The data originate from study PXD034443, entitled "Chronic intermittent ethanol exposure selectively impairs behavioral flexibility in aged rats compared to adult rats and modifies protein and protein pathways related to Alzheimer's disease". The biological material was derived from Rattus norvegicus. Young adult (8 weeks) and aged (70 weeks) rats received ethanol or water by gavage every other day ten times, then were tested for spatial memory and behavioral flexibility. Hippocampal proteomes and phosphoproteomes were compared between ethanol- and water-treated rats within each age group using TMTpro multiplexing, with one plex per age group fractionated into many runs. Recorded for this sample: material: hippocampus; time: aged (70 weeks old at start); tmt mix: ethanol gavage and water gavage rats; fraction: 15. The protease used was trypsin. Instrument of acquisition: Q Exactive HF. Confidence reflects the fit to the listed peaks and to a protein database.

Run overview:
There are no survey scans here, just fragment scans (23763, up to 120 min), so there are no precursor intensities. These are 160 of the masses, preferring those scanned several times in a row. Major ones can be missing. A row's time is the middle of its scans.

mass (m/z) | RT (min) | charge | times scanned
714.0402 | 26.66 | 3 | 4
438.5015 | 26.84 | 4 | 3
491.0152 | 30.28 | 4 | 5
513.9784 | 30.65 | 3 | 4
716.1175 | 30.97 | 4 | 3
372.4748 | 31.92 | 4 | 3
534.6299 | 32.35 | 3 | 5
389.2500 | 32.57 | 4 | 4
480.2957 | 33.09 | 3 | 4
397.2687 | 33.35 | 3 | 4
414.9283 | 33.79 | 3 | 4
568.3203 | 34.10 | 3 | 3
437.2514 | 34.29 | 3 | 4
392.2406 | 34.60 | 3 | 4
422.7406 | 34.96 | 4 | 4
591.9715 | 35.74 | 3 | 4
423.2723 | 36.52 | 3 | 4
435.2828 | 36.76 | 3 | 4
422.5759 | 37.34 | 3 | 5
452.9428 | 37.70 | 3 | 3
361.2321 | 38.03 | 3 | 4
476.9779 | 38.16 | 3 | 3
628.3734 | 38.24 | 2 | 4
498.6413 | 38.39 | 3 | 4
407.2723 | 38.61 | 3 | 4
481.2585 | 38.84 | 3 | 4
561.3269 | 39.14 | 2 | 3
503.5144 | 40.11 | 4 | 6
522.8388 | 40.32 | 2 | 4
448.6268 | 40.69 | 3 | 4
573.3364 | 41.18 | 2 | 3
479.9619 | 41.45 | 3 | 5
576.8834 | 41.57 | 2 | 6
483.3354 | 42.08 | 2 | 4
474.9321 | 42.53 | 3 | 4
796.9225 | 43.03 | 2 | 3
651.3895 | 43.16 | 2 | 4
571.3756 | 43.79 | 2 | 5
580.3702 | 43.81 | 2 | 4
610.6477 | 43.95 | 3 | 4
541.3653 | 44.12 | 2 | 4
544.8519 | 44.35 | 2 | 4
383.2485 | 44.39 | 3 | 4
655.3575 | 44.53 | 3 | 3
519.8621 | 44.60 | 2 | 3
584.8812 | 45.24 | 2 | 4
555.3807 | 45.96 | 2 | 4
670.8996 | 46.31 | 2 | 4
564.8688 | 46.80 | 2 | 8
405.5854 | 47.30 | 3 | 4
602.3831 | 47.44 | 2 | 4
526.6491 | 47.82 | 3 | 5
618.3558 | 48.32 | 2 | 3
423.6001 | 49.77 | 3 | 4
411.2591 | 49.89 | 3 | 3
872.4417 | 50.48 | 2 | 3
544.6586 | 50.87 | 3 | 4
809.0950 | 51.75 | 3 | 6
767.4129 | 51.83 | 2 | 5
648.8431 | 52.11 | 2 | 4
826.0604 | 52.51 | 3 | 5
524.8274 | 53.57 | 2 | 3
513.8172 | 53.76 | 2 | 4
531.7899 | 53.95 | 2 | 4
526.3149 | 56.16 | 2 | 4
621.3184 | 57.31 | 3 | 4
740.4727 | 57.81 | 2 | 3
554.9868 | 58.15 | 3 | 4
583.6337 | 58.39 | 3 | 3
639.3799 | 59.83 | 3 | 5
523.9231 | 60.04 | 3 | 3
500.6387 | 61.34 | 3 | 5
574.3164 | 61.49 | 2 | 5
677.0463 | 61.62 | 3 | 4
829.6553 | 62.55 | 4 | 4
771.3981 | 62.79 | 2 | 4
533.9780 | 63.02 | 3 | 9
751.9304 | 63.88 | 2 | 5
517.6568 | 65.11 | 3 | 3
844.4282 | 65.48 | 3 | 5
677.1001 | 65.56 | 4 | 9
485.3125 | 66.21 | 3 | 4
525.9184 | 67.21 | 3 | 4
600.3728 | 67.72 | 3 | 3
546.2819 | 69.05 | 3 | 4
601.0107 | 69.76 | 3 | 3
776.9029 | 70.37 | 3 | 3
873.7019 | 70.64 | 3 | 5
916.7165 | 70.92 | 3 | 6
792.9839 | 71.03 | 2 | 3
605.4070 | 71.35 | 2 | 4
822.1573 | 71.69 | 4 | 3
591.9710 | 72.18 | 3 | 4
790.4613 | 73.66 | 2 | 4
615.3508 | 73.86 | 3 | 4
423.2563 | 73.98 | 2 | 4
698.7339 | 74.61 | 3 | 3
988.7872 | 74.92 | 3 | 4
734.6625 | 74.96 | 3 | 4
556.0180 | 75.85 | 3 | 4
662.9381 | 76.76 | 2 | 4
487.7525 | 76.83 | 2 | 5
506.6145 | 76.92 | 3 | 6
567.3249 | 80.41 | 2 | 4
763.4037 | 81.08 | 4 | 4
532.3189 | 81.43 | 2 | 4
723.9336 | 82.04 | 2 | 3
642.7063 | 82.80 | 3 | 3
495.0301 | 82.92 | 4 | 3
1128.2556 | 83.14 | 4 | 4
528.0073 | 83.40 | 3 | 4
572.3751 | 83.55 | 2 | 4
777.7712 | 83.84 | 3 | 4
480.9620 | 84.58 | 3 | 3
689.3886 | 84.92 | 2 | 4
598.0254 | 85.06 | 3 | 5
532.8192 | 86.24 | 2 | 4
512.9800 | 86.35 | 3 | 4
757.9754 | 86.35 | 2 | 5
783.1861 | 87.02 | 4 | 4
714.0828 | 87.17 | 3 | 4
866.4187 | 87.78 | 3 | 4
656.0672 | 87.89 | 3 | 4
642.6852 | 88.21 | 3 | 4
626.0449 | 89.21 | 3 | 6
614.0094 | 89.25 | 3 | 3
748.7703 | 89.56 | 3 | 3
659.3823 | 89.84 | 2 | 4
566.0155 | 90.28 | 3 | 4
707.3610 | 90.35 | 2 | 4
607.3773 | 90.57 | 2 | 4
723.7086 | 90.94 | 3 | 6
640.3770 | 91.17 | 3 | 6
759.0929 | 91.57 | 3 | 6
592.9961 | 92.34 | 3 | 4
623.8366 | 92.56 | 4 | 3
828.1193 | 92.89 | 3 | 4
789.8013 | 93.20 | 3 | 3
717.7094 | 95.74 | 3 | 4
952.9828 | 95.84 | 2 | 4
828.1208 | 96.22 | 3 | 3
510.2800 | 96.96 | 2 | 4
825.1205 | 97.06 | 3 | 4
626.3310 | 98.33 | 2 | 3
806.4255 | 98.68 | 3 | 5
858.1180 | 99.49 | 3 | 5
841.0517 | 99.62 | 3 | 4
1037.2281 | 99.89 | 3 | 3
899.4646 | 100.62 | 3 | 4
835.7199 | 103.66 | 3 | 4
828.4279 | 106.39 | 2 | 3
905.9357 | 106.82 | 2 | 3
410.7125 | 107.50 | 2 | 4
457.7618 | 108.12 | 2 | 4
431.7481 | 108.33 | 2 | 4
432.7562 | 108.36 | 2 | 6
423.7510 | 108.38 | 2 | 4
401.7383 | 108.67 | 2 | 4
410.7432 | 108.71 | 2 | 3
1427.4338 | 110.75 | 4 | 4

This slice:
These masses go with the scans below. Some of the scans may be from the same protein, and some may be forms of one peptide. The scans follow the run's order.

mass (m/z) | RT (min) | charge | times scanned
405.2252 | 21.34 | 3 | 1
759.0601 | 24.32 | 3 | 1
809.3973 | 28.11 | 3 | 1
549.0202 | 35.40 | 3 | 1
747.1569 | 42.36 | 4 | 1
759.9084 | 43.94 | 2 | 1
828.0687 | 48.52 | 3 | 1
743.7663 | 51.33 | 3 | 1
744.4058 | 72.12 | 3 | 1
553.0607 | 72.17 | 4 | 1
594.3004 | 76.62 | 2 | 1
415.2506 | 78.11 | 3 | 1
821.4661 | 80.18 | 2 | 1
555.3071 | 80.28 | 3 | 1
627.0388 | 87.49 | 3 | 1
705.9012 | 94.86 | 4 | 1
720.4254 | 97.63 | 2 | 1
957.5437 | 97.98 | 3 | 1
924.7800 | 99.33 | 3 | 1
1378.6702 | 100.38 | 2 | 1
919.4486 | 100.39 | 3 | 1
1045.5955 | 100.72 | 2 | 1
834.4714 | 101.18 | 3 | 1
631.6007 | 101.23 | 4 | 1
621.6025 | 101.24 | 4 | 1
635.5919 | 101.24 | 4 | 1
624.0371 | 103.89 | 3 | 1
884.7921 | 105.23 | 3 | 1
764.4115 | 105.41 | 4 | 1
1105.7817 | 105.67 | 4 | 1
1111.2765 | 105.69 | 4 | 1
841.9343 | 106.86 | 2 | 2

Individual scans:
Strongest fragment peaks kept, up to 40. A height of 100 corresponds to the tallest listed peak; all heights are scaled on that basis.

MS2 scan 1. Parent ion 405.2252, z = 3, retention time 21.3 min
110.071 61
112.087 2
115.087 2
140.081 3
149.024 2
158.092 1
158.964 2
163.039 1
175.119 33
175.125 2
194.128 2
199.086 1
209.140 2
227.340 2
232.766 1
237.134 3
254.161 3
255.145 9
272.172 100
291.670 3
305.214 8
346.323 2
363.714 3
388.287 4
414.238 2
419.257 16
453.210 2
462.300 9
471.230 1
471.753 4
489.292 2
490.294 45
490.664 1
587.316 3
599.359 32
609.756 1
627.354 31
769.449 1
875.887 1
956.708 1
Fragment matches:
110.071 → immonium H
112.087 → immonium R-NH3
158.092 → y1-NH3
175.119 → y1
209.140 → int HV-CO
237.134 → int HV
254.161 → y2-H2O
255.145 → y2-NH3
272.172 → y2
305.214 → tag ion
363.714 → b4 2+
414.238 → b5 2+
419.257 → b1
453.210 → int HVTD
462.300 → a2
471.753 → b6 2+
490.294 → b2
587.316 → y5
599.359 → a3
627.354 → b3
Best hit: (tmtpro)-NAHVTDPR [0.99]
Source protein: NADH dehydrogenase [ubiquinone] 1 alpha subcomplex subunit 6 (Ndufa6, D4A3V2)

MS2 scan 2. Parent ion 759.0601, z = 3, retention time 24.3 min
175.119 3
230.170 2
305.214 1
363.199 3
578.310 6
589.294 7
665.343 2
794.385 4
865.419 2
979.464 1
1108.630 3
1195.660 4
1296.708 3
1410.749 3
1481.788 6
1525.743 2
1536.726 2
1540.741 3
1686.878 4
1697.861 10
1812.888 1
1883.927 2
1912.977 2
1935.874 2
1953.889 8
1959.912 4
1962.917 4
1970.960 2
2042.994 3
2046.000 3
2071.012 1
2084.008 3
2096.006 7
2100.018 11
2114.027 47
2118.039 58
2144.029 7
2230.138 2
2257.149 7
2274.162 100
Fragment matches:
175.119 → y1
305.214 → tag ion
363.199 → y3
578.310 → b3
589.294 → y5
665.343 → b4
794.385 → b5
865.419 → b6
979.464 → b7
1108.630 → y7
1195.660 → y8
1296.708 → y9
1410.749 → y10
1481.788 → y11
1686.878 → b11
1697.861 → y13
1812.888 → y14
1883.927 → y15
1912.977 → b13
Best hit: (tmtpro)-SADSEANTSSK(tmtpro)PESTR [0.99]
Source protein: General transcription factor 3C polypeptide 1 (Gtf3c1, Q63505)

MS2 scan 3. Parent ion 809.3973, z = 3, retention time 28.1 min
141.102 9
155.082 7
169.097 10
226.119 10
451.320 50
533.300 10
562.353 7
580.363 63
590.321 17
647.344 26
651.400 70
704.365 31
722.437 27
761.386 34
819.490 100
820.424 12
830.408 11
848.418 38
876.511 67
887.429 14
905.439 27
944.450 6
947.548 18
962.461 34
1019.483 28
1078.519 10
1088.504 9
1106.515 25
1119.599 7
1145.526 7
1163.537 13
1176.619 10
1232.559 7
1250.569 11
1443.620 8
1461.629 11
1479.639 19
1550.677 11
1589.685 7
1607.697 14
Fragment matches:
141.102 → int PA-CO
155.082 → int GP
169.097 → int PA
226.119 → int AGP
451.320 → y1
533.300 → b4
562.353 → y2-H2O
580.363 → y2
590.321 → b5
647.344 → b6
651.400 → y3
704.365 → b7
722.437 → y4
761.386 → b8
819.490 → y5
820.424 → a9
830.408 → b9-H2O
848.418 → b9
876.511 → y6
887.429 → b10-H2O
905.439 → b10
944.450 → b11-H2O
947.548 → y7
962.461 → b11
1019.483 → b12
1078.519 → a13
1088.504 → b13-H2O
1106.515 → b13
1119.599 → y9
1145.526 → b14-H2O
1163.537 → b14
1176.619 → y10
1232.559 → b15-H2O
1250.569 → b15
1461.629 → b18-H2O
1479.639 → b18
1550.677 → b19
1589.685 → b20-H2O
1607.697 → b20
Best hit: (tmtpro)-GGGGGGGGSGGGSGSGGDAGPAAEK(tmtpro) [0.99]
Source protein: Mannosyltransferase (Alg9, A0ABK0LJG1)

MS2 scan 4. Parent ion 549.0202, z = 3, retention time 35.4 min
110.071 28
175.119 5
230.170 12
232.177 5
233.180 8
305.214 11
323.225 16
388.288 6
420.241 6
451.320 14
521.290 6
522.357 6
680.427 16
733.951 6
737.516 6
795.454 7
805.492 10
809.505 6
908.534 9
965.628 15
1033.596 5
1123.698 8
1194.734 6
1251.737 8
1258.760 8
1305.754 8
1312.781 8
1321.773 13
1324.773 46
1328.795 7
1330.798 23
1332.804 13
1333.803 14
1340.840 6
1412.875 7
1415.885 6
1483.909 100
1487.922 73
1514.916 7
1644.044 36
Fragment matches:
305.214 → tag ion
451.320 → y1
522.357 → y2
680.427 → y4
737.516 → b1
795.454 → y5
908.534 → y6
965.628 → b3
1123.698 → b5
1194.734 → b6
Best hit: (tmtpro)-K(tmtpro)LDSAAK(tmtpro) [0.90]
Source protein: Dynactin subunit 1 (Dctn1, P28023)

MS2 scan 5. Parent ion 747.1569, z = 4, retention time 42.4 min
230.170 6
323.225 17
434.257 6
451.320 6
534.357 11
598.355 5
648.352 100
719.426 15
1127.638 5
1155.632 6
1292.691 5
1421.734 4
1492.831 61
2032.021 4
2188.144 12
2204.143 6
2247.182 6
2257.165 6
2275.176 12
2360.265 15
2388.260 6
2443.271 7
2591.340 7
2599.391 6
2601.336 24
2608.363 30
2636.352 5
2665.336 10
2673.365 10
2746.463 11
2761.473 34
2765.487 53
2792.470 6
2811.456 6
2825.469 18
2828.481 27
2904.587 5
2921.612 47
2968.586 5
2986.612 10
Fragment matches:
434.257 → b1
451.320 → y1
534.357 → y2-CH4SO
598.355 → y2
2247.182 → a14
2257.165 → b14-H2O
2275.176 → b14
2360.265 → a15
2388.260 → b15
Best hit: (tmtpro)-EVFDDGK(tmtpro)YVYLVTDLM(ox)K(tmtpro) + a sodium ion in place of a proton (+21.982 Da) (site open) [0.40]
Source protein: Ribosomal protein S6 kinase (Rps6ka6, A0ABK0LFM1), if the peptide is right

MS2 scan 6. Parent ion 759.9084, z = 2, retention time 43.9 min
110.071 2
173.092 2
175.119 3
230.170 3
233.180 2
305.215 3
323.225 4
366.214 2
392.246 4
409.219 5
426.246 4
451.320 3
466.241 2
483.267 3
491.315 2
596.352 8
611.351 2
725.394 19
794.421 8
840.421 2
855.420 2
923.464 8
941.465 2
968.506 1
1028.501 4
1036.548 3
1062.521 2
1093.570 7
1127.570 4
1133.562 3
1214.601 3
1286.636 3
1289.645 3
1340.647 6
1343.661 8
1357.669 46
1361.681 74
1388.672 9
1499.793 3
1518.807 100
Fragment matches:
175.119 → y1
305.215 → tag ion
392.246 → b1
409.219 → y4-NH3
426.246 → y4
466.241 → y5-NH3
483.267 → y5
491.315 → b2
596.352 → y6
725.394 → y7
794.421 → b5
840.421 → y8
923.464 → b6
941.465 → y9
1028.501 → y10
1036.548 → b7
1093.570 → b8
1127.570 → y11
1518.807 → prec
Best hit: (tmtpro)-SVSTDELGPPGR [0.99]
Source protein: Phospholipid phosphatase-related protein type 3 (Plppr3, Q7TMB0)

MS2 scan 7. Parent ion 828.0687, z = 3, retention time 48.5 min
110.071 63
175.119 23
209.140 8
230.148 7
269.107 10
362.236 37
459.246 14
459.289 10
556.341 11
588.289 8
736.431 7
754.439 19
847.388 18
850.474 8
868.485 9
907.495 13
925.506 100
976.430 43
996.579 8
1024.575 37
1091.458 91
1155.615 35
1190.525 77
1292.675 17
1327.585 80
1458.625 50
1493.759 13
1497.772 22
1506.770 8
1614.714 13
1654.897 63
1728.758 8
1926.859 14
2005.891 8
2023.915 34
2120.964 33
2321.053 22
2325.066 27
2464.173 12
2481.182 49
Fragment matches:
110.071 → immonium H
175.119 → y1
269.107 → int MH
362.236 → b1
459.246 → y3
459.289 → b2
556.341 → b3
588.289 → y4
736.431 → b5-H2O
754.439 → b5
847.388 → y6
850.474 → b6-H2O
868.485 → b6
907.495 → b7-H2O
925.506 → b7
976.430 → y7
996.579 → a8
1024.575 → b8
1091.458 → y8
1155.615 → b9
1190.525 → y9
1292.675 → b10
1327.585 → y10
1458.625 → y11
1506.770 → b12
1614.714 → y13
1728.758 → y14
1926.859 → y16
2005.891 → y17-H2O
2120.964 → y18
Best hit: (tmtpro)-GPPPTNGVMHVDEC(cam)VEFHR [0.99]
Source protein: Cytoplasmic FMR1-interacting protein (Cyfip2, A0A0G2JT63)

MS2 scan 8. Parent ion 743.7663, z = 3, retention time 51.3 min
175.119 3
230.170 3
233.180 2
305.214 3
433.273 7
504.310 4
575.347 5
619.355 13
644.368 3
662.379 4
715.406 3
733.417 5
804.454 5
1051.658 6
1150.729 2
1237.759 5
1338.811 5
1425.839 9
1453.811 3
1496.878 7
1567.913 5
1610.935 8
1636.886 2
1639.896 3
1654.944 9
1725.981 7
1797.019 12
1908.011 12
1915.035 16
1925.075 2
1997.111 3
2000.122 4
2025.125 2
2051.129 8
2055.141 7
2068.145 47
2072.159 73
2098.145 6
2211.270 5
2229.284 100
Fragment matches:
175.119 → y1
305.214 → tag ion
433.273 → b1
504.310 → b2
575.347 → b3
619.355 → y5
644.368 → b4-H2O
662.379 → b4
715.406 → b5-H2O
733.417 → b5
804.454 → b6
1051.658 → y6
1150.729 → y7
1237.759 → y8
1338.811 → y9
1425.839 → y10
1496.878 → y11
1567.913 → y12
1610.935 → b11
1654.944 → y13
1725.981 → y14
1797.019 → y15
2229.284 → prec
Best hit: (tmtpro)-QAASAASTSVK(tmtpro)PIFSR [0.99]
Source protein: NADH dehydrogenase [ubiquinone] 1 alpha subcomplex subunit 6 (Ndufa6, D4A3V2)

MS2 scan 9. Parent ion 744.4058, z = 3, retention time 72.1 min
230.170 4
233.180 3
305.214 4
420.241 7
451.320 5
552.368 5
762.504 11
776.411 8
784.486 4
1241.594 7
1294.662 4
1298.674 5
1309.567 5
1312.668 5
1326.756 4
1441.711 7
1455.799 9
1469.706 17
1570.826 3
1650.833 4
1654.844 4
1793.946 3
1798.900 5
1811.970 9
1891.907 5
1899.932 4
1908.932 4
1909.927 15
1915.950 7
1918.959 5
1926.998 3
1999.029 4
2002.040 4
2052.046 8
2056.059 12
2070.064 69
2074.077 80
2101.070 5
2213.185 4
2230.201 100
Fragment matches:
305.214 → tag ion
420.241 → b1
451.320 → y1
552.368 → y2
762.504 → y4
776.411 → b4
1326.756 → y9
1441.711 → a10
1455.799 → y10
1469.706 → b10
1570.826 → y11
1793.946 → y13-H2O
1811.970 → y13
Best hit: (tmtpro)-DQLDETVNVEPLTK(tmtpro) + a sodium ion in place of a proton (+21.982 Da) (site open) [0.90]
Source protein: Dynactin subunit 1 (Dctn1, P28023)

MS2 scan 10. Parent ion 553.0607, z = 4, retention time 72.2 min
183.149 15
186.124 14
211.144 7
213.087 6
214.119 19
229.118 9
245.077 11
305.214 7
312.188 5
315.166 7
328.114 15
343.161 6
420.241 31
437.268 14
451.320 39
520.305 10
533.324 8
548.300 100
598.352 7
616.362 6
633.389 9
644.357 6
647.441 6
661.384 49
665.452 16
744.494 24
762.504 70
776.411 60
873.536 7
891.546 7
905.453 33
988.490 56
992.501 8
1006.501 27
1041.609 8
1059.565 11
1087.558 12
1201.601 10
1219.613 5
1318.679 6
Compared with scan 9, the neutral mass is about 21.98 Da lighter. Shared peaks include scan 9's b1, b4, y1 and y4.
Fragment matches:
183.149 → int PL-CO
186.124 → int VN-CO
211.144 → int PL
214.119 → int VN
229.118 → int LD
245.077 → int DE
305.214 → tag ion
315.166 → int TVN
343.161 → int NVE
420.241 → b1
437.268 → y5-H2O 2+
451.320 → y1
520.305 → a2
548.300 → b2
633.389 → a3
644.357 → b3-NH3
647.441 → y3-H2O
661.384 → b3
665.452 → y3
744.494 → y4-H2O
762.504 → y4
776.411 → b4
873.536 → y5-H2O
891.546 → y5
905.453 → b5
988.490 → b6-H2O
1006.501 → b6
1087.558 → b7-H2O
1201.601 → b8-H2O
1219.613 → b8
1318.679 → b9
Best hit: (tmtpro)-DQLDETVNVEPLTK(tmtpro) [0.99]
Source protein: Dynactin subunit 1 (Dctn1, P28023)

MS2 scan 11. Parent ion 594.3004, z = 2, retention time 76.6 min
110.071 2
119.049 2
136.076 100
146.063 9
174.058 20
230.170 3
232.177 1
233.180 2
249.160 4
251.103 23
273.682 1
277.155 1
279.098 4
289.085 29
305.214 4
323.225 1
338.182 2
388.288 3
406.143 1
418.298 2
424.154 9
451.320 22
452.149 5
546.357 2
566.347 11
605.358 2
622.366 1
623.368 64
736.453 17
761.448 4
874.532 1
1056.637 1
Fragment matches:
136.076 → immonium Y
146.063 → a1
174.058 → b1
249.160 → int YL-CO
251.103 → int DY-CO
277.155 → int YL
279.098 → int DY
289.085 → b2
305.214 → tag ion
424.154 → a3
451.320 → y1
452.149 → b3
566.347 → y2
605.358 → y3-H2O
623.368 → y3
736.453 → y4
Best hit: (ac)-MDYLGDK(tmtpro) [0.99]
Source protein: KIAA1671 homolog (Kiaa1671, A0A8I6AS67)

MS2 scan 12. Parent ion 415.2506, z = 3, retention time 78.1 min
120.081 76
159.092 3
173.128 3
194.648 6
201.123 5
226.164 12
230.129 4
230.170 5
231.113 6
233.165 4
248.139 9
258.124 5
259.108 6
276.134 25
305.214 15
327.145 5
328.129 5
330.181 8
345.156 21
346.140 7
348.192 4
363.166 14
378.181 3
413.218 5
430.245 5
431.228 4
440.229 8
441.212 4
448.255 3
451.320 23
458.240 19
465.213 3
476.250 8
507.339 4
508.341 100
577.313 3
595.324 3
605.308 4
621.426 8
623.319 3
Fragment matches:
120.081 → immonium F
173.128 → int SL-CO
201.123 → int SL
226.164 → y1 2+
248.139 → a2
258.124 → b2-H2O
259.108 → b2-NH3
276.134 → b2
305.214 → tag ion
330.181 → int FSL-H2O
345.156 → b3-H2O
346.140 → b3-NH3
348.192 → int FSL
363.166 → b3
448.255 → a4
451.320 → y1
458.240 → b4-H2O
476.250 → b4
508.341 → y2
595.324 → a5
605.308 → b5-H2O
621.426 → y3
623.319 → b5
Best hit: QFSLFLGK(tmtpro) [0.99]
Source protein: Glutathione S-transferase Mu 5 (Gstm5, Q9Z1B2)

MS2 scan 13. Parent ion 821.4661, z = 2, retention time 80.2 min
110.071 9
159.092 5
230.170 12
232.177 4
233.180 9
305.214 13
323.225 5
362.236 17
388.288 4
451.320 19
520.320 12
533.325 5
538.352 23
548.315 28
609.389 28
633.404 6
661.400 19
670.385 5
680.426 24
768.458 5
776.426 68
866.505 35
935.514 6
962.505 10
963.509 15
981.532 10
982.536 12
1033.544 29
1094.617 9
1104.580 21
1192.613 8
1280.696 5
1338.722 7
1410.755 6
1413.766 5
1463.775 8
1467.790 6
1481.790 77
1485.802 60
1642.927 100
Fragment matches:
159.092 → immonium W
305.214 → tag ion
362.236 → b1
451.320 → y1
520.320 → a2
538.352 → y2
548.315 → b2
609.389 → y3
633.404 → a3
661.400 → b3
680.426 → y4
776.426 → b4
866.505 → y5
962.505 → b5
981.532 → y6
1033.544 → b6
1094.617 → y7
1104.580 → b7
1280.696 → y8
Best hit: (tmtpro)-GWIDWAASK(tmtpro) [0.99]
Source protein: Protein NDRG3 (Ndrg3, Q6AYR2)

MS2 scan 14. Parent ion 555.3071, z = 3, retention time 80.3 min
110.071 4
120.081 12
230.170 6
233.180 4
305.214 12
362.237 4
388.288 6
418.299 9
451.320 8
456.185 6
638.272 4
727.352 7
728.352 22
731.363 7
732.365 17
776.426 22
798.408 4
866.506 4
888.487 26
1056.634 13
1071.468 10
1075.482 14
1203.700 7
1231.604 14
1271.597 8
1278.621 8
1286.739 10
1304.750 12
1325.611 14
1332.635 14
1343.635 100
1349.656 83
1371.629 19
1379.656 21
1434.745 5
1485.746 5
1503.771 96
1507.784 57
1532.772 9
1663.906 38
Fragment matches: -
Best hit: no peptide assigned

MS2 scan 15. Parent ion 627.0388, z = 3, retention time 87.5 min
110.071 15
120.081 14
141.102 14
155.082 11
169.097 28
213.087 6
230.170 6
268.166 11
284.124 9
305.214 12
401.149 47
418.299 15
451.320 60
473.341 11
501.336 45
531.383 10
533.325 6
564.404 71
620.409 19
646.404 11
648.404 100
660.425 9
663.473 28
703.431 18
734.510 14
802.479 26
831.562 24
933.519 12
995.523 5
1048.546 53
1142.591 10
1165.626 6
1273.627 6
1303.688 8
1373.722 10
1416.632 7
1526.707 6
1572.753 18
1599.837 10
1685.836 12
Fragment matches:
120.081 → immonium F
141.102 → int PA-CO
155.082 → int PG
169.097 → int PA
213.087 → int DP
268.166 → int PAV
284.124 → int DPA
305.214 → tag ion
401.149 → int PGMD
451.320 → y1
473.341 → a2
501.336 → b2
564.404 → y2
620.409 → a3
648.404 → b3
663.473 → y3
734.510 → y4
802.479 → b5
831.562 → y5
933.519 → b6
1048.546 → b7
Best hit: (tmtpro)-PVFPGMDPAVLK(tmtpro) [0.99]
Source protein: KIAA1671 homolog (Kiaa1671, A0A8I6AS67)

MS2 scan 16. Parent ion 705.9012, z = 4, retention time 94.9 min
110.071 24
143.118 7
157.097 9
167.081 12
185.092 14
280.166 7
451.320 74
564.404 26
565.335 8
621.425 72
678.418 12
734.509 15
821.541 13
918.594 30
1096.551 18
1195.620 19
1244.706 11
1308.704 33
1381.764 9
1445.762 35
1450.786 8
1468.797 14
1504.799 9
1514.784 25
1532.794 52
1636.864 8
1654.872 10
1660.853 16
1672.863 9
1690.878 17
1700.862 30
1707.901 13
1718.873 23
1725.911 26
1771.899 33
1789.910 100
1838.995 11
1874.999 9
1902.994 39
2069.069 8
Fragment matches:
110.071 → immonium H
157.097 → int PS-CO
167.081 → int PS-H2O
185.092 → int PS
451.320 → y1
564.404 → y2
565.335 → b2
621.425 → y3
678.418 → b3
734.509 → y4
821.541 → y5
918.594 → y6
1096.551 → b7
1195.620 → b8
1244.706 → b9-CH4SO
1308.704 → b9
1381.764 → b10-CH4SO
1445.762 → b10
1468.797 → b11-CH4SO
1504.799 → a11
1514.784 → b11-H2O
1532.794 → b11
1654.872 → b12-CH4SO
1690.878 → a12
1700.862 → b12-H2O
1718.873 → b12
1725.911 → b13-CH4SO
1771.899 → b13-H2O
1789.910 → b13
1838.995 → b14-CH4SO
1874.999 → a14
1902.994 → b14
2069.069 → b16-H2O
Best hit: (tmtpro)-M(ox)LISSEDVLHSWAIPSLGLK(tmtpro) [0.99]
Source protein: a variant or close relative of Cytochrome c oxidase subunit 2 (Mt-co2, P00406)

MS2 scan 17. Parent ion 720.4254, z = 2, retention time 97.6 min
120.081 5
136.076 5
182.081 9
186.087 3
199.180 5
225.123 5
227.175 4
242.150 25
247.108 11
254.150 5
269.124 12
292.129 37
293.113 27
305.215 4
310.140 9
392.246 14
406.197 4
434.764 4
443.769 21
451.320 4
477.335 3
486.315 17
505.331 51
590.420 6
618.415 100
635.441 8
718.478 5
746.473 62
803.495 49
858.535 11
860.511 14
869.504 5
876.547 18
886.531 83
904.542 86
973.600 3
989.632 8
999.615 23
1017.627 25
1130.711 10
Fragment matches:
136.076 → immonium Y
182.081 → y1
186.087 → int QG
199.180 → int LL-CO
227.175 → int LL
242.150 → int LQ
292.129 → y2-H2O
293.113 → y2-NH3
305.215 → tag ion
310.140 → y2
392.246 → b1
406.197 → y3-NH3
477.335 → a2
505.331 → b2
590.420 → a3
618.415 → b3
718.478 → a4
746.473 → b4
803.495 → b5
876.547 → a6
886.531 → b6-H2O
904.542 → b6
989.632 → a7
999.615 → b7-H2O
1017.627 → b7
1130.711 → b8
Best hit: (tmtpro)-SLLQGTILQY [0.99]
Source protein: Cytoplasmic FMR1-interacting protein (Cyfip2, A0A0G2JT63)

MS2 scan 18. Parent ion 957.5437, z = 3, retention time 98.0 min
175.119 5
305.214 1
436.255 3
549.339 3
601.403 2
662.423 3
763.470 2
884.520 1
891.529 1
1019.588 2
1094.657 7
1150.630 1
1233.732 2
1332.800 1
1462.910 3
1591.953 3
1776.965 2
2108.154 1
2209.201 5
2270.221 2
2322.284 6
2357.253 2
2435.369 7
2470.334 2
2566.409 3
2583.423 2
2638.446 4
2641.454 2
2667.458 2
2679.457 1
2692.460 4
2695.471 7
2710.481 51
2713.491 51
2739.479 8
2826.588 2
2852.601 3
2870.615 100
Fragment matches:
175.119 → y1
305.214 → tag ion
436.255 → b1
549.339 → b2
601.403 → y5
662.423 → b3
763.470 → b4
884.520 → y8
891.529 → b5
1019.588 → b6
1094.657 → y10
1150.630 → b7
1233.732 → y11-NH3
1332.800 → y12-NH3
1462.910 → y13
1591.953 → y14
1776.965 → b12
2108.154 → y18
2209.201 → y19
2270.221 → b17
2322.284 → y20
2357.253 → b18
2435.369 → y21
2470.334 → b19
2566.409 → b20-NH3
2583.423 → b20
2679.457 → b21-NH3
2870.615 → prec
Best hit: (tmtpro)-MIITQQMEEIVRPLGPESLLLR [0.99]
Source protein: Phospholipid-transporting ATPase (Atp11b, A0A8I6ATU1)

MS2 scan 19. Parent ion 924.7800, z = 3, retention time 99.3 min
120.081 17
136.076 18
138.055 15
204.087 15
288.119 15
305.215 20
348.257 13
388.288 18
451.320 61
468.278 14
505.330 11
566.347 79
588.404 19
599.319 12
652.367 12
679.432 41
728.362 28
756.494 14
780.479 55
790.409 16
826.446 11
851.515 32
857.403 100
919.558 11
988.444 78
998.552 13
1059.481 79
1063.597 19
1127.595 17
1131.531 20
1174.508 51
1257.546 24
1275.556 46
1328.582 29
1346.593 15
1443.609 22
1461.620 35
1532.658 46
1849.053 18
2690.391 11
Fragment matches:
136.076 → immonium Y
288.119 → int ADT
305.215 → tag ion
451.320 → y1
468.278 → b1
566.347 → y2
599.319 → b2
679.432 → y3
728.362 → b3
780.479 → y4
851.515 → y5
857.403 → b4
988.444 → b5
998.552 → y6
1059.481 → b6
1063.597 → y7-CH4SO
1127.595 → y7
1174.508 → b7
1257.546 → b8-H2O
1275.556 → b8
1328.582 → b9-H2O
1346.593 → b9
1443.609 → b10-H2O
1461.620 → b10
1532.658 → b11
Best hit: (tmtpro)-YMEEMADTADAIEM(ox)ATLDK(tmtpro) [0.99]
Source protein: Dynactin subunit 1 (Dctn1, P28023)

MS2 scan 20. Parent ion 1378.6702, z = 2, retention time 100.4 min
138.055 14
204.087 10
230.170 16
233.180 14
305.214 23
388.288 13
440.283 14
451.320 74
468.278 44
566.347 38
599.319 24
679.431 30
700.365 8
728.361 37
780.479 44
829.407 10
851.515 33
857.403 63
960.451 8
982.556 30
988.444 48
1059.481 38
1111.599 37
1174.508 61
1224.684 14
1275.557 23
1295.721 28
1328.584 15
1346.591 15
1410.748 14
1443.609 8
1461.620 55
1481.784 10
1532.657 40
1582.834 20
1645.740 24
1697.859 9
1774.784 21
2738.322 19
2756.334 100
Relative to scan 19, the neutral mass is about 15.99 Da lighter. The peaks in common include that scan's b9, b10, b11, y1, y2, y3, y4 and y5. Moved by the same mass: scan 19's y6 to 982.556, y7 to 1111.599.
Fragment matches:
305.214 → tag ion
440.283 → a1
451.320 → y1
468.278 → b1
566.347 → y2
599.319 → b2
679.431 → y3
700.365 → a3
728.361 → b3
780.479 → y4
829.407 → a4
851.515 → y5
857.403 → b4
960.451 → a5
982.556 → y6
988.444 → b5
1059.481 → b6
1111.599 → y7
1174.508 → b7
1224.684 → y8
1275.557 → b8
1295.721 → y9
1328.584 → b9-H2O
1346.591 → b9
1410.748 → y10
1443.609 → b10-H2O
1461.620 → b10
1481.784 → y11
1532.657 → b11
1582.834 → y12
1645.740 → b12
1697.859 → y13
1774.784 → b13
2756.334 → prec
Best hit: (tmtpro)-YMEEMADTADAIEMATLDK(tmtpro) [0.99]
Source protein: Dynactin subunit 1 (Dctn1, P28023)

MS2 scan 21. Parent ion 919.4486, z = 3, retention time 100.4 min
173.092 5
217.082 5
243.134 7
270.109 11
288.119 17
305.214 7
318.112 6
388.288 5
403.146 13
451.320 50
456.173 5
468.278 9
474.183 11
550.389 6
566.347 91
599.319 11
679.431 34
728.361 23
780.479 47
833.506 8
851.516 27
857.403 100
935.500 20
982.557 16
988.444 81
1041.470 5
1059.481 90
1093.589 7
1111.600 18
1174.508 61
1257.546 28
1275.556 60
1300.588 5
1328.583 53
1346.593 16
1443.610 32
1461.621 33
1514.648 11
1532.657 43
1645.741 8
The same neutral mass as scan 20, at another charge and at about the same time. The peaks in common include scan 20's b12, y1, y2, y3, y4, y5, y6 and y7.
Fragment matches:
173.092 → int TA
217.082 → int DT
243.134 → int IE
270.109 → int ADT-H2O
288.119 → int ADT
305.214 → tag ion
318.112 → int MAD
403.146 → int DTAD
451.320 → y1
468.278 → b1
566.347 → y2
599.319 → b2
679.431 → y3
728.361 → b3
780.479 → y4
833.506 → y5-H2O
851.516 → y5
857.403 → b4
982.557 → y6
988.444 → b5
1041.470 → b6-H2O
1059.481 → b6
1093.589 → y7-H2O
1111.600 → y7
1174.508 → b7
1257.546 → b8-H2O
1275.556 → b8
1328.583 → b9-H2O
1346.593 → b9
1443.610 → b10-H2O
1461.621 → b10
1514.648 → b11-H2O
1532.657 → b11
1645.741 → b12
Best hit: (tmtpro)-YMEEMADTADAIEMATLDK(tmtpro) [0.99]
Source protein: Dynactin subunit 1 (Dctn1, P28023)

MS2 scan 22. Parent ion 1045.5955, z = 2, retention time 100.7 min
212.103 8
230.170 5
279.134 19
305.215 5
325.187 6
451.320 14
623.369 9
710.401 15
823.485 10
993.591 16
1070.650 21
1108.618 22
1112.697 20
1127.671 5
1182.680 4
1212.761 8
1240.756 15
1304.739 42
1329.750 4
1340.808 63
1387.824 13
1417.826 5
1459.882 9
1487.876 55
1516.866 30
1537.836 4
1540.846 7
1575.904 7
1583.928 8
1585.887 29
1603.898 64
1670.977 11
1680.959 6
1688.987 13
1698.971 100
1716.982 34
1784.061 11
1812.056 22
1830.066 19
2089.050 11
Fragment matches:
279.134 → y2
305.215 → tag ion
325.187 → int PNL
1112.697 → b4
1340.808 → b6
1459.882 → a7
1487.876 → b7
1670.977 → a9
1680.959 → b9-H2O
1698.971 → b9
1784.061 → a10
1812.056 → b10
Best hit: (tmtpro)-FK(tmtpro)LDLDFPNLPY [0.70]
Source protein: Glutathione S-transferase Mu 5 (Gstm5, Q9Z1B2), if the peptide is right

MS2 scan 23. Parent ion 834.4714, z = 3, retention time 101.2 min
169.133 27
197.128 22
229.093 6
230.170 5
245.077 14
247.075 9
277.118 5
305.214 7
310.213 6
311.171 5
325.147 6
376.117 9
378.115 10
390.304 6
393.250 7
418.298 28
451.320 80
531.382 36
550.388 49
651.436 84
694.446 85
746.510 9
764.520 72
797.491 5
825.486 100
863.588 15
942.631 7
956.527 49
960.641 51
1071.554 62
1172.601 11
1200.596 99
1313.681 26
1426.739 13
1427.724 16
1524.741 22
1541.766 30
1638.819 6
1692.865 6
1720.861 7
Fragment matches:
169.133 → int PV-CO
197.128 → int PV
229.093 → int NN
245.077 → int DE
247.075 → int MD
305.214 → tag ion
310.213 → int PVL
311.171 → int NPV
376.117 → int MDE
378.115 → int MMD
390.304 → a1
418.298 → b1
451.320 → y1
531.382 → b2
550.388 → y2
651.436 → y3
694.446 → b3
746.510 → y4-H2O
764.520 → y4
797.491 → a4
825.486 → b4
863.588 → y5
942.631 → y6-H2O
956.527 → b5
960.641 → y6
1071.554 → b6
1172.601 → a7
1200.596 → b7
1313.681 → b8
1427.724 → b9
1524.741 → b10-NH3
1541.766 → b10
1638.819 → b11
1720.861 → b12-NH3
Best hit: (tmtpro)-ILYMMDEINNPVLTVK(tmtpro) [0.99]
Source protein: Cytochrome c oxidase subunit 2 (Mt-co2, P00406)

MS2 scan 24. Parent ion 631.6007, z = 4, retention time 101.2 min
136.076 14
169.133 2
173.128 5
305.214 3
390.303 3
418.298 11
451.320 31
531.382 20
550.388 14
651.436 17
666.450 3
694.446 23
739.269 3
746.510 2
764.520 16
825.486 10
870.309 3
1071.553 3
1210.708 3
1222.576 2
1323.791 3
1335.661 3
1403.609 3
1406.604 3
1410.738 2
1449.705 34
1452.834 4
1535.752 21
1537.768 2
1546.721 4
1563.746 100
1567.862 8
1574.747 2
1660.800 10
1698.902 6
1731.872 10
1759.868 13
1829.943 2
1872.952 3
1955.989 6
Compared with scan 23, the neutral mass is about 21.98 Da heavier. Recurring here: scan 23's b2, b3, b4, b6, y1, y2, y3 and y4. Shifted by that mass: scan 23's b7 to 1222.576, b8 to 1335.661, b9 to 1449.705, b10 to 1563.746, b11 to 1660.800.
Fragment matches:
136.076 → immonium Y
305.214 → tag ion
390.303 → a1
418.298 → b1
451.320 → y1
531.382 → b2
550.388 → y2
651.436 → y3
666.450 → a3
694.446 → b3
746.510 → y4-H2O
764.520 → y4
825.486 → b4
1071.553 → b6
1222.576 → b7
1335.661 → b8
1449.705 → b9
1452.834 → y10
1535.752 → a10
1546.721 → b10-NH3
1563.746 → b10
1567.862 → y11
1660.800 → b11
1698.902 → y12
1731.872 → a12
1759.868 → b12
1829.943 → y13
1872.952 → b13
1955.989 → b14-H2O
Best hit: (tmtpro)-ILYMMDEINNPVLTVK(tmtpro) with a sodium ion in place of a proton (+21.982 Da) (unlocalised) [0.90]
Source protein: Cytochrome c oxidase subunit 2 (Mt-co2, P00406)

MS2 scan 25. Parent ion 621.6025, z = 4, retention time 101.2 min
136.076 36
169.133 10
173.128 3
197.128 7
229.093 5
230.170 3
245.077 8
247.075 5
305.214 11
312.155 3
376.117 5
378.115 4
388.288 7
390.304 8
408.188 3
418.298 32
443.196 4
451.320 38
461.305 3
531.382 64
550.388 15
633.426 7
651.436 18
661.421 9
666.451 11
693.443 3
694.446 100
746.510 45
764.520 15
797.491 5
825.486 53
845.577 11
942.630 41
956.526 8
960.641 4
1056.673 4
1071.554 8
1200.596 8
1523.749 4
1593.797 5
Fragment matches: -
Best hit: no reliable match

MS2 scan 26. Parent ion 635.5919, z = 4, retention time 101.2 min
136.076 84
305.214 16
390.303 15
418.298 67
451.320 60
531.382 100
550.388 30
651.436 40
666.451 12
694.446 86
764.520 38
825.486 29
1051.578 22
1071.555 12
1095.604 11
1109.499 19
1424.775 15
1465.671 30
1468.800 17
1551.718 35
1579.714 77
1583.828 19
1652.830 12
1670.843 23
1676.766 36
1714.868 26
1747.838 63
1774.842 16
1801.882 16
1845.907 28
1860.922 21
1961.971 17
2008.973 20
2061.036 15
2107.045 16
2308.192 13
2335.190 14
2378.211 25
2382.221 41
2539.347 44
Against scan 23, the neutral mass is about 37.95 Da heavier. Recurring here: that scan's b2, b3, b4, b6, y1, y2, y3 and y4. Moved by the same mass: that scan's b9 to 1465.671, b10 to 1579.714, b11 to 1676.766.
Fragment matches:
136.076 → immonium Y
305.214 → tag ion
390.303 → a1
418.298 → b1
451.320 → y1
531.382 → b2
550.388 → y2
651.436 → y3
666.451 → a3
694.446 → b3
764.520 → y4
825.486 → b4
1071.555 → b6
1465.671 → b9
1468.800 → y10
1551.718 → a10
1579.714 → b10
1583.828 → y11
1676.766 → b11
1714.868 → y12
1845.907 → y13
2008.973 → y14
2539.347 → prec
Best hit: (tmtpro)-ILYMMDEINNPVLTVK(tmtpro) + a calcium ion in place of two protons (+37.947 Da) (site open) [0.90]
Source protein: Cytochrome c oxidase subunit 2 (Mt-co2, P00406)

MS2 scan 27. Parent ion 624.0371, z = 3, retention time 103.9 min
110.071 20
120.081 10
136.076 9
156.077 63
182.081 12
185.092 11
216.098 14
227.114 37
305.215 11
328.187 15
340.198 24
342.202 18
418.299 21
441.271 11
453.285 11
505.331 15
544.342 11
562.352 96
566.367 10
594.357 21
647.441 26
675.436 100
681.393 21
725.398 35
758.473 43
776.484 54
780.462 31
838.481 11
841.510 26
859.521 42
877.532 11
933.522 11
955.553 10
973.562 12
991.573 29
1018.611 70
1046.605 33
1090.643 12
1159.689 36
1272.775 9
Fragment matches:
110.071 → immonium H
156.077 → y1
216.098 → int TN
227.114 → y2
305.215 → tag ion
328.187 → int VDI
340.198 → y3
342.202 → int DII
418.299 → b1
441.271 → int VDII
453.285 → y4
505.331 → b2
544.342 → b3-H2O
562.352 → b3
566.367 → y5
647.441 → a4
675.436 → b4
681.393 → y6
758.473 → b5-H2O
776.484 → b5
780.462 → y7
859.521 → b6-H2O
877.532 → b6
973.562 → b7-H2O
991.573 → b7
1090.643 → b8
Best hit: (tmtpro)-LSGLTTNVVDIILAH [0.99]
Source protein: Protein NDRG3 (Ndrg3, Q6AYR2)

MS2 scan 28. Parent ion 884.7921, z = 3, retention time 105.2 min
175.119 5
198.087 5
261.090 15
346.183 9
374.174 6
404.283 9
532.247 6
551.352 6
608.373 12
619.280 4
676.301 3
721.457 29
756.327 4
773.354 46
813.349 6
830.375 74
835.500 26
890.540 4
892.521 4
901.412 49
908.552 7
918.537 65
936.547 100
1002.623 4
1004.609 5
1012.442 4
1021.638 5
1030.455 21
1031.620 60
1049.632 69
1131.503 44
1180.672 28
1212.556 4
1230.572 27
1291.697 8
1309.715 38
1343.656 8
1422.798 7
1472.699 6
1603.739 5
Fragment matches:
175.119 → y1
261.090 → int ME
346.183 → y3
374.174 → int LME
404.283 → b1
532.247 → y5
551.352 → b2
608.373 → b3
619.280 → y6
676.301 → y7
721.457 → b4
756.327 → y8-NH3
773.354 → y8
813.349 → y9-NH3
830.375 → y9
835.500 → b5
901.412 → y10
908.552 → a6
918.537 → b6-H2O
936.547 → b6
1012.442 → y11-H2O
1021.638 → a7
1030.455 → y11
1031.620 → b7-H2O
1049.632 → b7
1131.503 → y12
1180.672 → b8
1212.556 → y13-H2O
1230.572 → y13
1291.697 → b9-H2O
1309.715 → b9
1343.656 → y14
1422.798 → b10
1472.699 → y15
1603.739 → y16
Best hit: (tmtpro)-VFGLNTLMEIVTEAGPGSGEGNR [0.99]
Source protein: MAP kinase-activating death domain protein (Madd, A0A0G2KA27)

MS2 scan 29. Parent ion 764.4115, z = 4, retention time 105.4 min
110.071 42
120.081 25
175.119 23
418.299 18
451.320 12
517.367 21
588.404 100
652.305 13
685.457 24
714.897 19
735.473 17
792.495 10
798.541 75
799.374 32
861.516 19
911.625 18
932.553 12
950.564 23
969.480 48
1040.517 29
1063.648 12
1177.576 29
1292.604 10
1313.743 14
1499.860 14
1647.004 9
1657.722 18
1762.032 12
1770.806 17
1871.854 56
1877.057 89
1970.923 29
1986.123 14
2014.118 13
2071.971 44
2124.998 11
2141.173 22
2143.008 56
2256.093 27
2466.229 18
Fragment matches: -
Best hit: unidentified

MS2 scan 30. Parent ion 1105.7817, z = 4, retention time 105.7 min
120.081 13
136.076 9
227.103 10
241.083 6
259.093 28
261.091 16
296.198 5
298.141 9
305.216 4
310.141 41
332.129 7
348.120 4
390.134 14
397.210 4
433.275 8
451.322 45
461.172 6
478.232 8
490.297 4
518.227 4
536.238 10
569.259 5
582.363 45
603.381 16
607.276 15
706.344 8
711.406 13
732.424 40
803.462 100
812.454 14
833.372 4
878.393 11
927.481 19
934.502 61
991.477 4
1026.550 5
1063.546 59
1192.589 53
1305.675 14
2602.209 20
Fragment matches:
120.081 → immonium F
136.076 → immonium Y
227.103 → int PE
241.083 → int EE-H2O
259.093 → int EE
261.091 → int ME
298.141 → int PAE
305.216 → tag ion
310.141 → int PPD
332.129 → int EAM
390.134 → int MEE
397.210 → int PAEV
433.275 → b1
451.322 → y1
461.172 → int EAME
478.232 → int PPDPA
490.297 → b2
536.238 → int PEPPD
569.259 → int PAEVGD
582.363 → y2
603.381 → b3
607.276 → int PPDPAE
711.406 → y3
732.424 → b4
803.462 → b5
812.454 → y4
927.481 → y5
934.502 → b6
1026.550 → y6
1063.546 → b7
1192.589 → b8
1305.675 → b9
2602.209 → y20
Best hit: (tmtpro)-QGLEAMEEILSSPEPPDPAEVGDLFYDC(cam)VDTEMK(tmtpro) [0.90]
Source protein: Secernin-1 (Scrn1, Q6AY84)

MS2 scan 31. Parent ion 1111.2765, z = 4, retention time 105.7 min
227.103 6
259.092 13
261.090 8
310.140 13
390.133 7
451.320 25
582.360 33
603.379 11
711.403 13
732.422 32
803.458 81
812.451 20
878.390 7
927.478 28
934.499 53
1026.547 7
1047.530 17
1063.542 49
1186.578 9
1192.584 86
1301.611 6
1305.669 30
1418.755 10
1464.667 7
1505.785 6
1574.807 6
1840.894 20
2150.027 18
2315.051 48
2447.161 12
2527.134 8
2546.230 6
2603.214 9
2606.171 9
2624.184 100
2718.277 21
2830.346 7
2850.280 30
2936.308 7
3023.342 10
Compared with scan 30, the neutral mass is about 21.98 Da heavier. The peaks in common include that scan's b8, b9, y1, y2, y3, y4, y5 and y6. Moved by the same mass: that scan's y20 to 2624.184.
Fragment matches:
227.103 → int PE
259.092 → int EE
261.090 → int ME
390.133 → int MEE
451.320 → y1
582.360 → y2
603.379 → b3
711.403 → y3
732.422 → b4
803.458 → b5
812.451 → y4
927.478 → y5
934.499 → b6
1026.547 → y6
1063.542 → b7
1186.578 → y7
1192.584 → b8
1301.611 → y8
1305.669 → b9
1418.755 → b10
1464.667 → y9
1505.785 → b11
1574.807 → b12-H2O
2150.027 → b17
2447.161 → b20
2527.134 → y19
2546.230 → b21
2606.171 → y20-H2O
2624.184 → y20
2718.277 → b23
2850.280 → y22
Best hit: (tmtpro)-QGLEAMEEILSSPEPPDPAEVGDLFYDC(cam)VDTEMK(tmtpro) plus a sodium ion in place of a proton (+21.982 Da), site not determined [0.90]
Source protein: Secernin-1 (Scrn1, Q6AY84)

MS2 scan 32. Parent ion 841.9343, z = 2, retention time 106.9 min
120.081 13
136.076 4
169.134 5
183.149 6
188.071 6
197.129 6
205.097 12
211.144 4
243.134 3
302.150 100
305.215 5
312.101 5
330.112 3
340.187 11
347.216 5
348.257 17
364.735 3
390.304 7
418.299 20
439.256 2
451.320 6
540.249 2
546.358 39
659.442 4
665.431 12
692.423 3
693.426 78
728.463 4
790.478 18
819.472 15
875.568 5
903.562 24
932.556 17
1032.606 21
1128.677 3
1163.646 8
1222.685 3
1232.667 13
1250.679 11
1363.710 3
Fragment matches:
120.081 → immonium F
183.149 → int PI-CO
205.097 → y1
211.144 → int PI
243.134 → int IE
302.150 → y2
305.215 → tag ion
340.187 → int PIE
390.304 → a1
418.299 → b1
546.358 → b2
665.431 → a3
693.426 → b3
790.478 → b4
875.568 → a5
903.562 → b5
1032.606 → b6
1163.646 → b7
1222.685 → a8
1232.667 → b8-H2O
1250.679 → b8
1363.710 → b9-H2O
Best hit: (tmtpro)-IQFPIEMSMPW [0.99]
Source protein: Cytoplasmic FMR1-interacting protein (Cyfip2, A0A0G2JT63)

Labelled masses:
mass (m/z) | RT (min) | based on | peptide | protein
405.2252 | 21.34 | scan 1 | (tmtpro)-NAHVTDPR | Ndufa6
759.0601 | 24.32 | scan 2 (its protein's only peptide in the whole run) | (tmtpro)-SADSEANTSSK(tmtpro)PESTR | Gtf3c1 (rests on one peptide)
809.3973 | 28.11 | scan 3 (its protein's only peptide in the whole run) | (tmtpro)-GGGGGGGGSGGGSGSGGDAGPAAEK(tmtpro) | Alg9 (rests on one peptide)
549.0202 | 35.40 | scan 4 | (tmtpro)-K(tmtpro)LDSAAK(tmtpro) | Dctn1
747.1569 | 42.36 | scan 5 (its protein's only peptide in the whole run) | (tmtpro)-EVFDDGK(tmtpro)YVYLVTDLM(ox)K(tmtpro) plus a sodium ion in place of a proton (+21.982 Da), site not determined (only a guess) | Rps6ka6, if the peptide is right (rests on one peptide)
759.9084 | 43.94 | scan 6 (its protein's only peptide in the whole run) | (tmtpro)-SVSTDELGPPGR | Plppr3 (rests on one peptide)
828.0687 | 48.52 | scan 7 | (tmtpro)-GPPPTNGVMHVDEC(cam)VEFHR | Cyfip2
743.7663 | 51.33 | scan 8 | (tmtpro)-QAASAASTSVK(tmtpro)PIFSR | Ndufa6
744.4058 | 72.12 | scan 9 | (tmtpro)-DQLDETVNVEPLTK(tmtpro), carrying a sodium ion in place of a proton (+21.982 Da) at an undetermined site | Dctn1
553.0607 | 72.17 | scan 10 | (tmtpro)-DQLDETVNVEPLTK(tmtpro) | Dctn1
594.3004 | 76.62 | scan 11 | (ac)-MDYLGDK(tmtpro) | KIAA1671 homolog (A0A8I6AS67)
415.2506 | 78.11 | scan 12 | QFSLFLGK(tmtpro) | Gstm5
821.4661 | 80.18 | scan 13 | (tmtpro)-GWIDWAASK(tmtpro) | Ndrg3
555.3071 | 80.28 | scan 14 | unassigned | -
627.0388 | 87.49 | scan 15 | (tmtpro)-PVFPGMDPAVLK(tmtpro) | KIAA1671 homolog (A0A8I6AS67)
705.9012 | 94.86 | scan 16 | (tmtpro)-M(ox)LISSEDVLHSWAIPSLGLK(tmtpro) | a variant or close relative of Mt-co2
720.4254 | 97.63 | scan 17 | (tmtpro)-SLLQGTILQY | Cyfip2
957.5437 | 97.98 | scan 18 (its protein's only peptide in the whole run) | (tmtpro)-MIITQQMEEIVRPLGPESLLLR | Atp11b (rests on one peptide)
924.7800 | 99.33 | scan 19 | (tmtpro)-YMEEMADTADAIEM(ox)ATLDK(tmtpro) | Dctn1
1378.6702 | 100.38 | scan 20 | (tmtpro)-YMEEMADTADAIEMATLDK(tmtpro) | Dctn1
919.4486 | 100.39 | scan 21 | (tmtpro)-YMEEMADTADAIEMATLDK(tmtpro) | Dctn1
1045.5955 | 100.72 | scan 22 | (tmtpro)-FK(tmtpro)LDLDFPNLPY (uncertain) | Gstm5, if the peptide is right
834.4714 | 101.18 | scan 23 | (tmtpro)-ILYMMDEINNPVLTVK(tmtpro) | Mt-co2
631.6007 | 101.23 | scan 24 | (tmtpro)-ILYMMDEINNPVLTVK(tmtpro), carrying a sodium ion in place of a proton (+21.982 Da) at an undetermined site | Mt-co2
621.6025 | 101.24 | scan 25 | unassigned | -
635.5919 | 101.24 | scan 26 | (tmtpro)-ILYMMDEINNPVLTVK(tmtpro) + a calcium ion in place of two protons (+37.947 Da) (site open) | Mt-co2
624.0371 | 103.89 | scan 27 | (tmtpro)-LSGLTTNVVDIILAH | Ndrg3
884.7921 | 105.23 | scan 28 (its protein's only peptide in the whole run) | (tmtpro)-VFGLNTLMEIVTEAGPGSGEGNR | Madd (rests on one peptide)
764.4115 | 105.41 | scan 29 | unassigned | -
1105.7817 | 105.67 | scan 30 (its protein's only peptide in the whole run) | (tmtpro)-QGLEAMEEILSSPEPPDPAEVGDLFYDC(cam)VDTEMK(tmtpro) | Scrn1 (rests on one peptide)
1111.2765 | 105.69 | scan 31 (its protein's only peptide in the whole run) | (tmtpro)-QGLEAMEEILSSPEPPDPAEVGDLFYDC(cam)VDTEMK(tmtpro), carrying a sodium ion in place of a proton (+21.982 Da) at an undetermined site | Scrn1 (rests on one peptide)
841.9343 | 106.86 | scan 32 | (tmtpro)-IQFPIEMSMPW | Cyfip2

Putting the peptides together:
- Scans 1 and 8: 2 peptides of NADH dehydrogenase [ubiquinone] 1 alpha subcomplex subunit 6 (Ndufa6, D4A3V2). These scans cover residues 10-25 and 72-79 of its 130 residues.
- Scans 4, 9, 10, 19, 20 and 21: 3 peptides of Dynactin subunit 1 (Dctn1, P28023). These scans cover residues 292-310, 708-721 and 978-984 of its 1280 residues.
- Scans 7, 17 and 32: 3 peptides of Cytoplasmic FMR1-interacting protein (Cyfip2, A0A0G2JT63). These scans cover residues 660-670, 963-972 and 1135-1153 of its 1278 residues.
- Scans 11 and 15: 2 peptides of KIAA1671 homolog (Kiaa1671, A0A8I6AS67). These scans cover residues 1-7 and 302-313 of its 386 residues.
- Scans 13 and 27: 2 peptides of Protein NDRG3 (Ndrg3, Q6AYR2). These scans cover residues 169-192 of its 375 residues.
- Scans 16, 23, 24 and 26: 2 peptides of Cytochrome c oxidase subunit 2 (Mt-co2, P00406) or of its close relatives.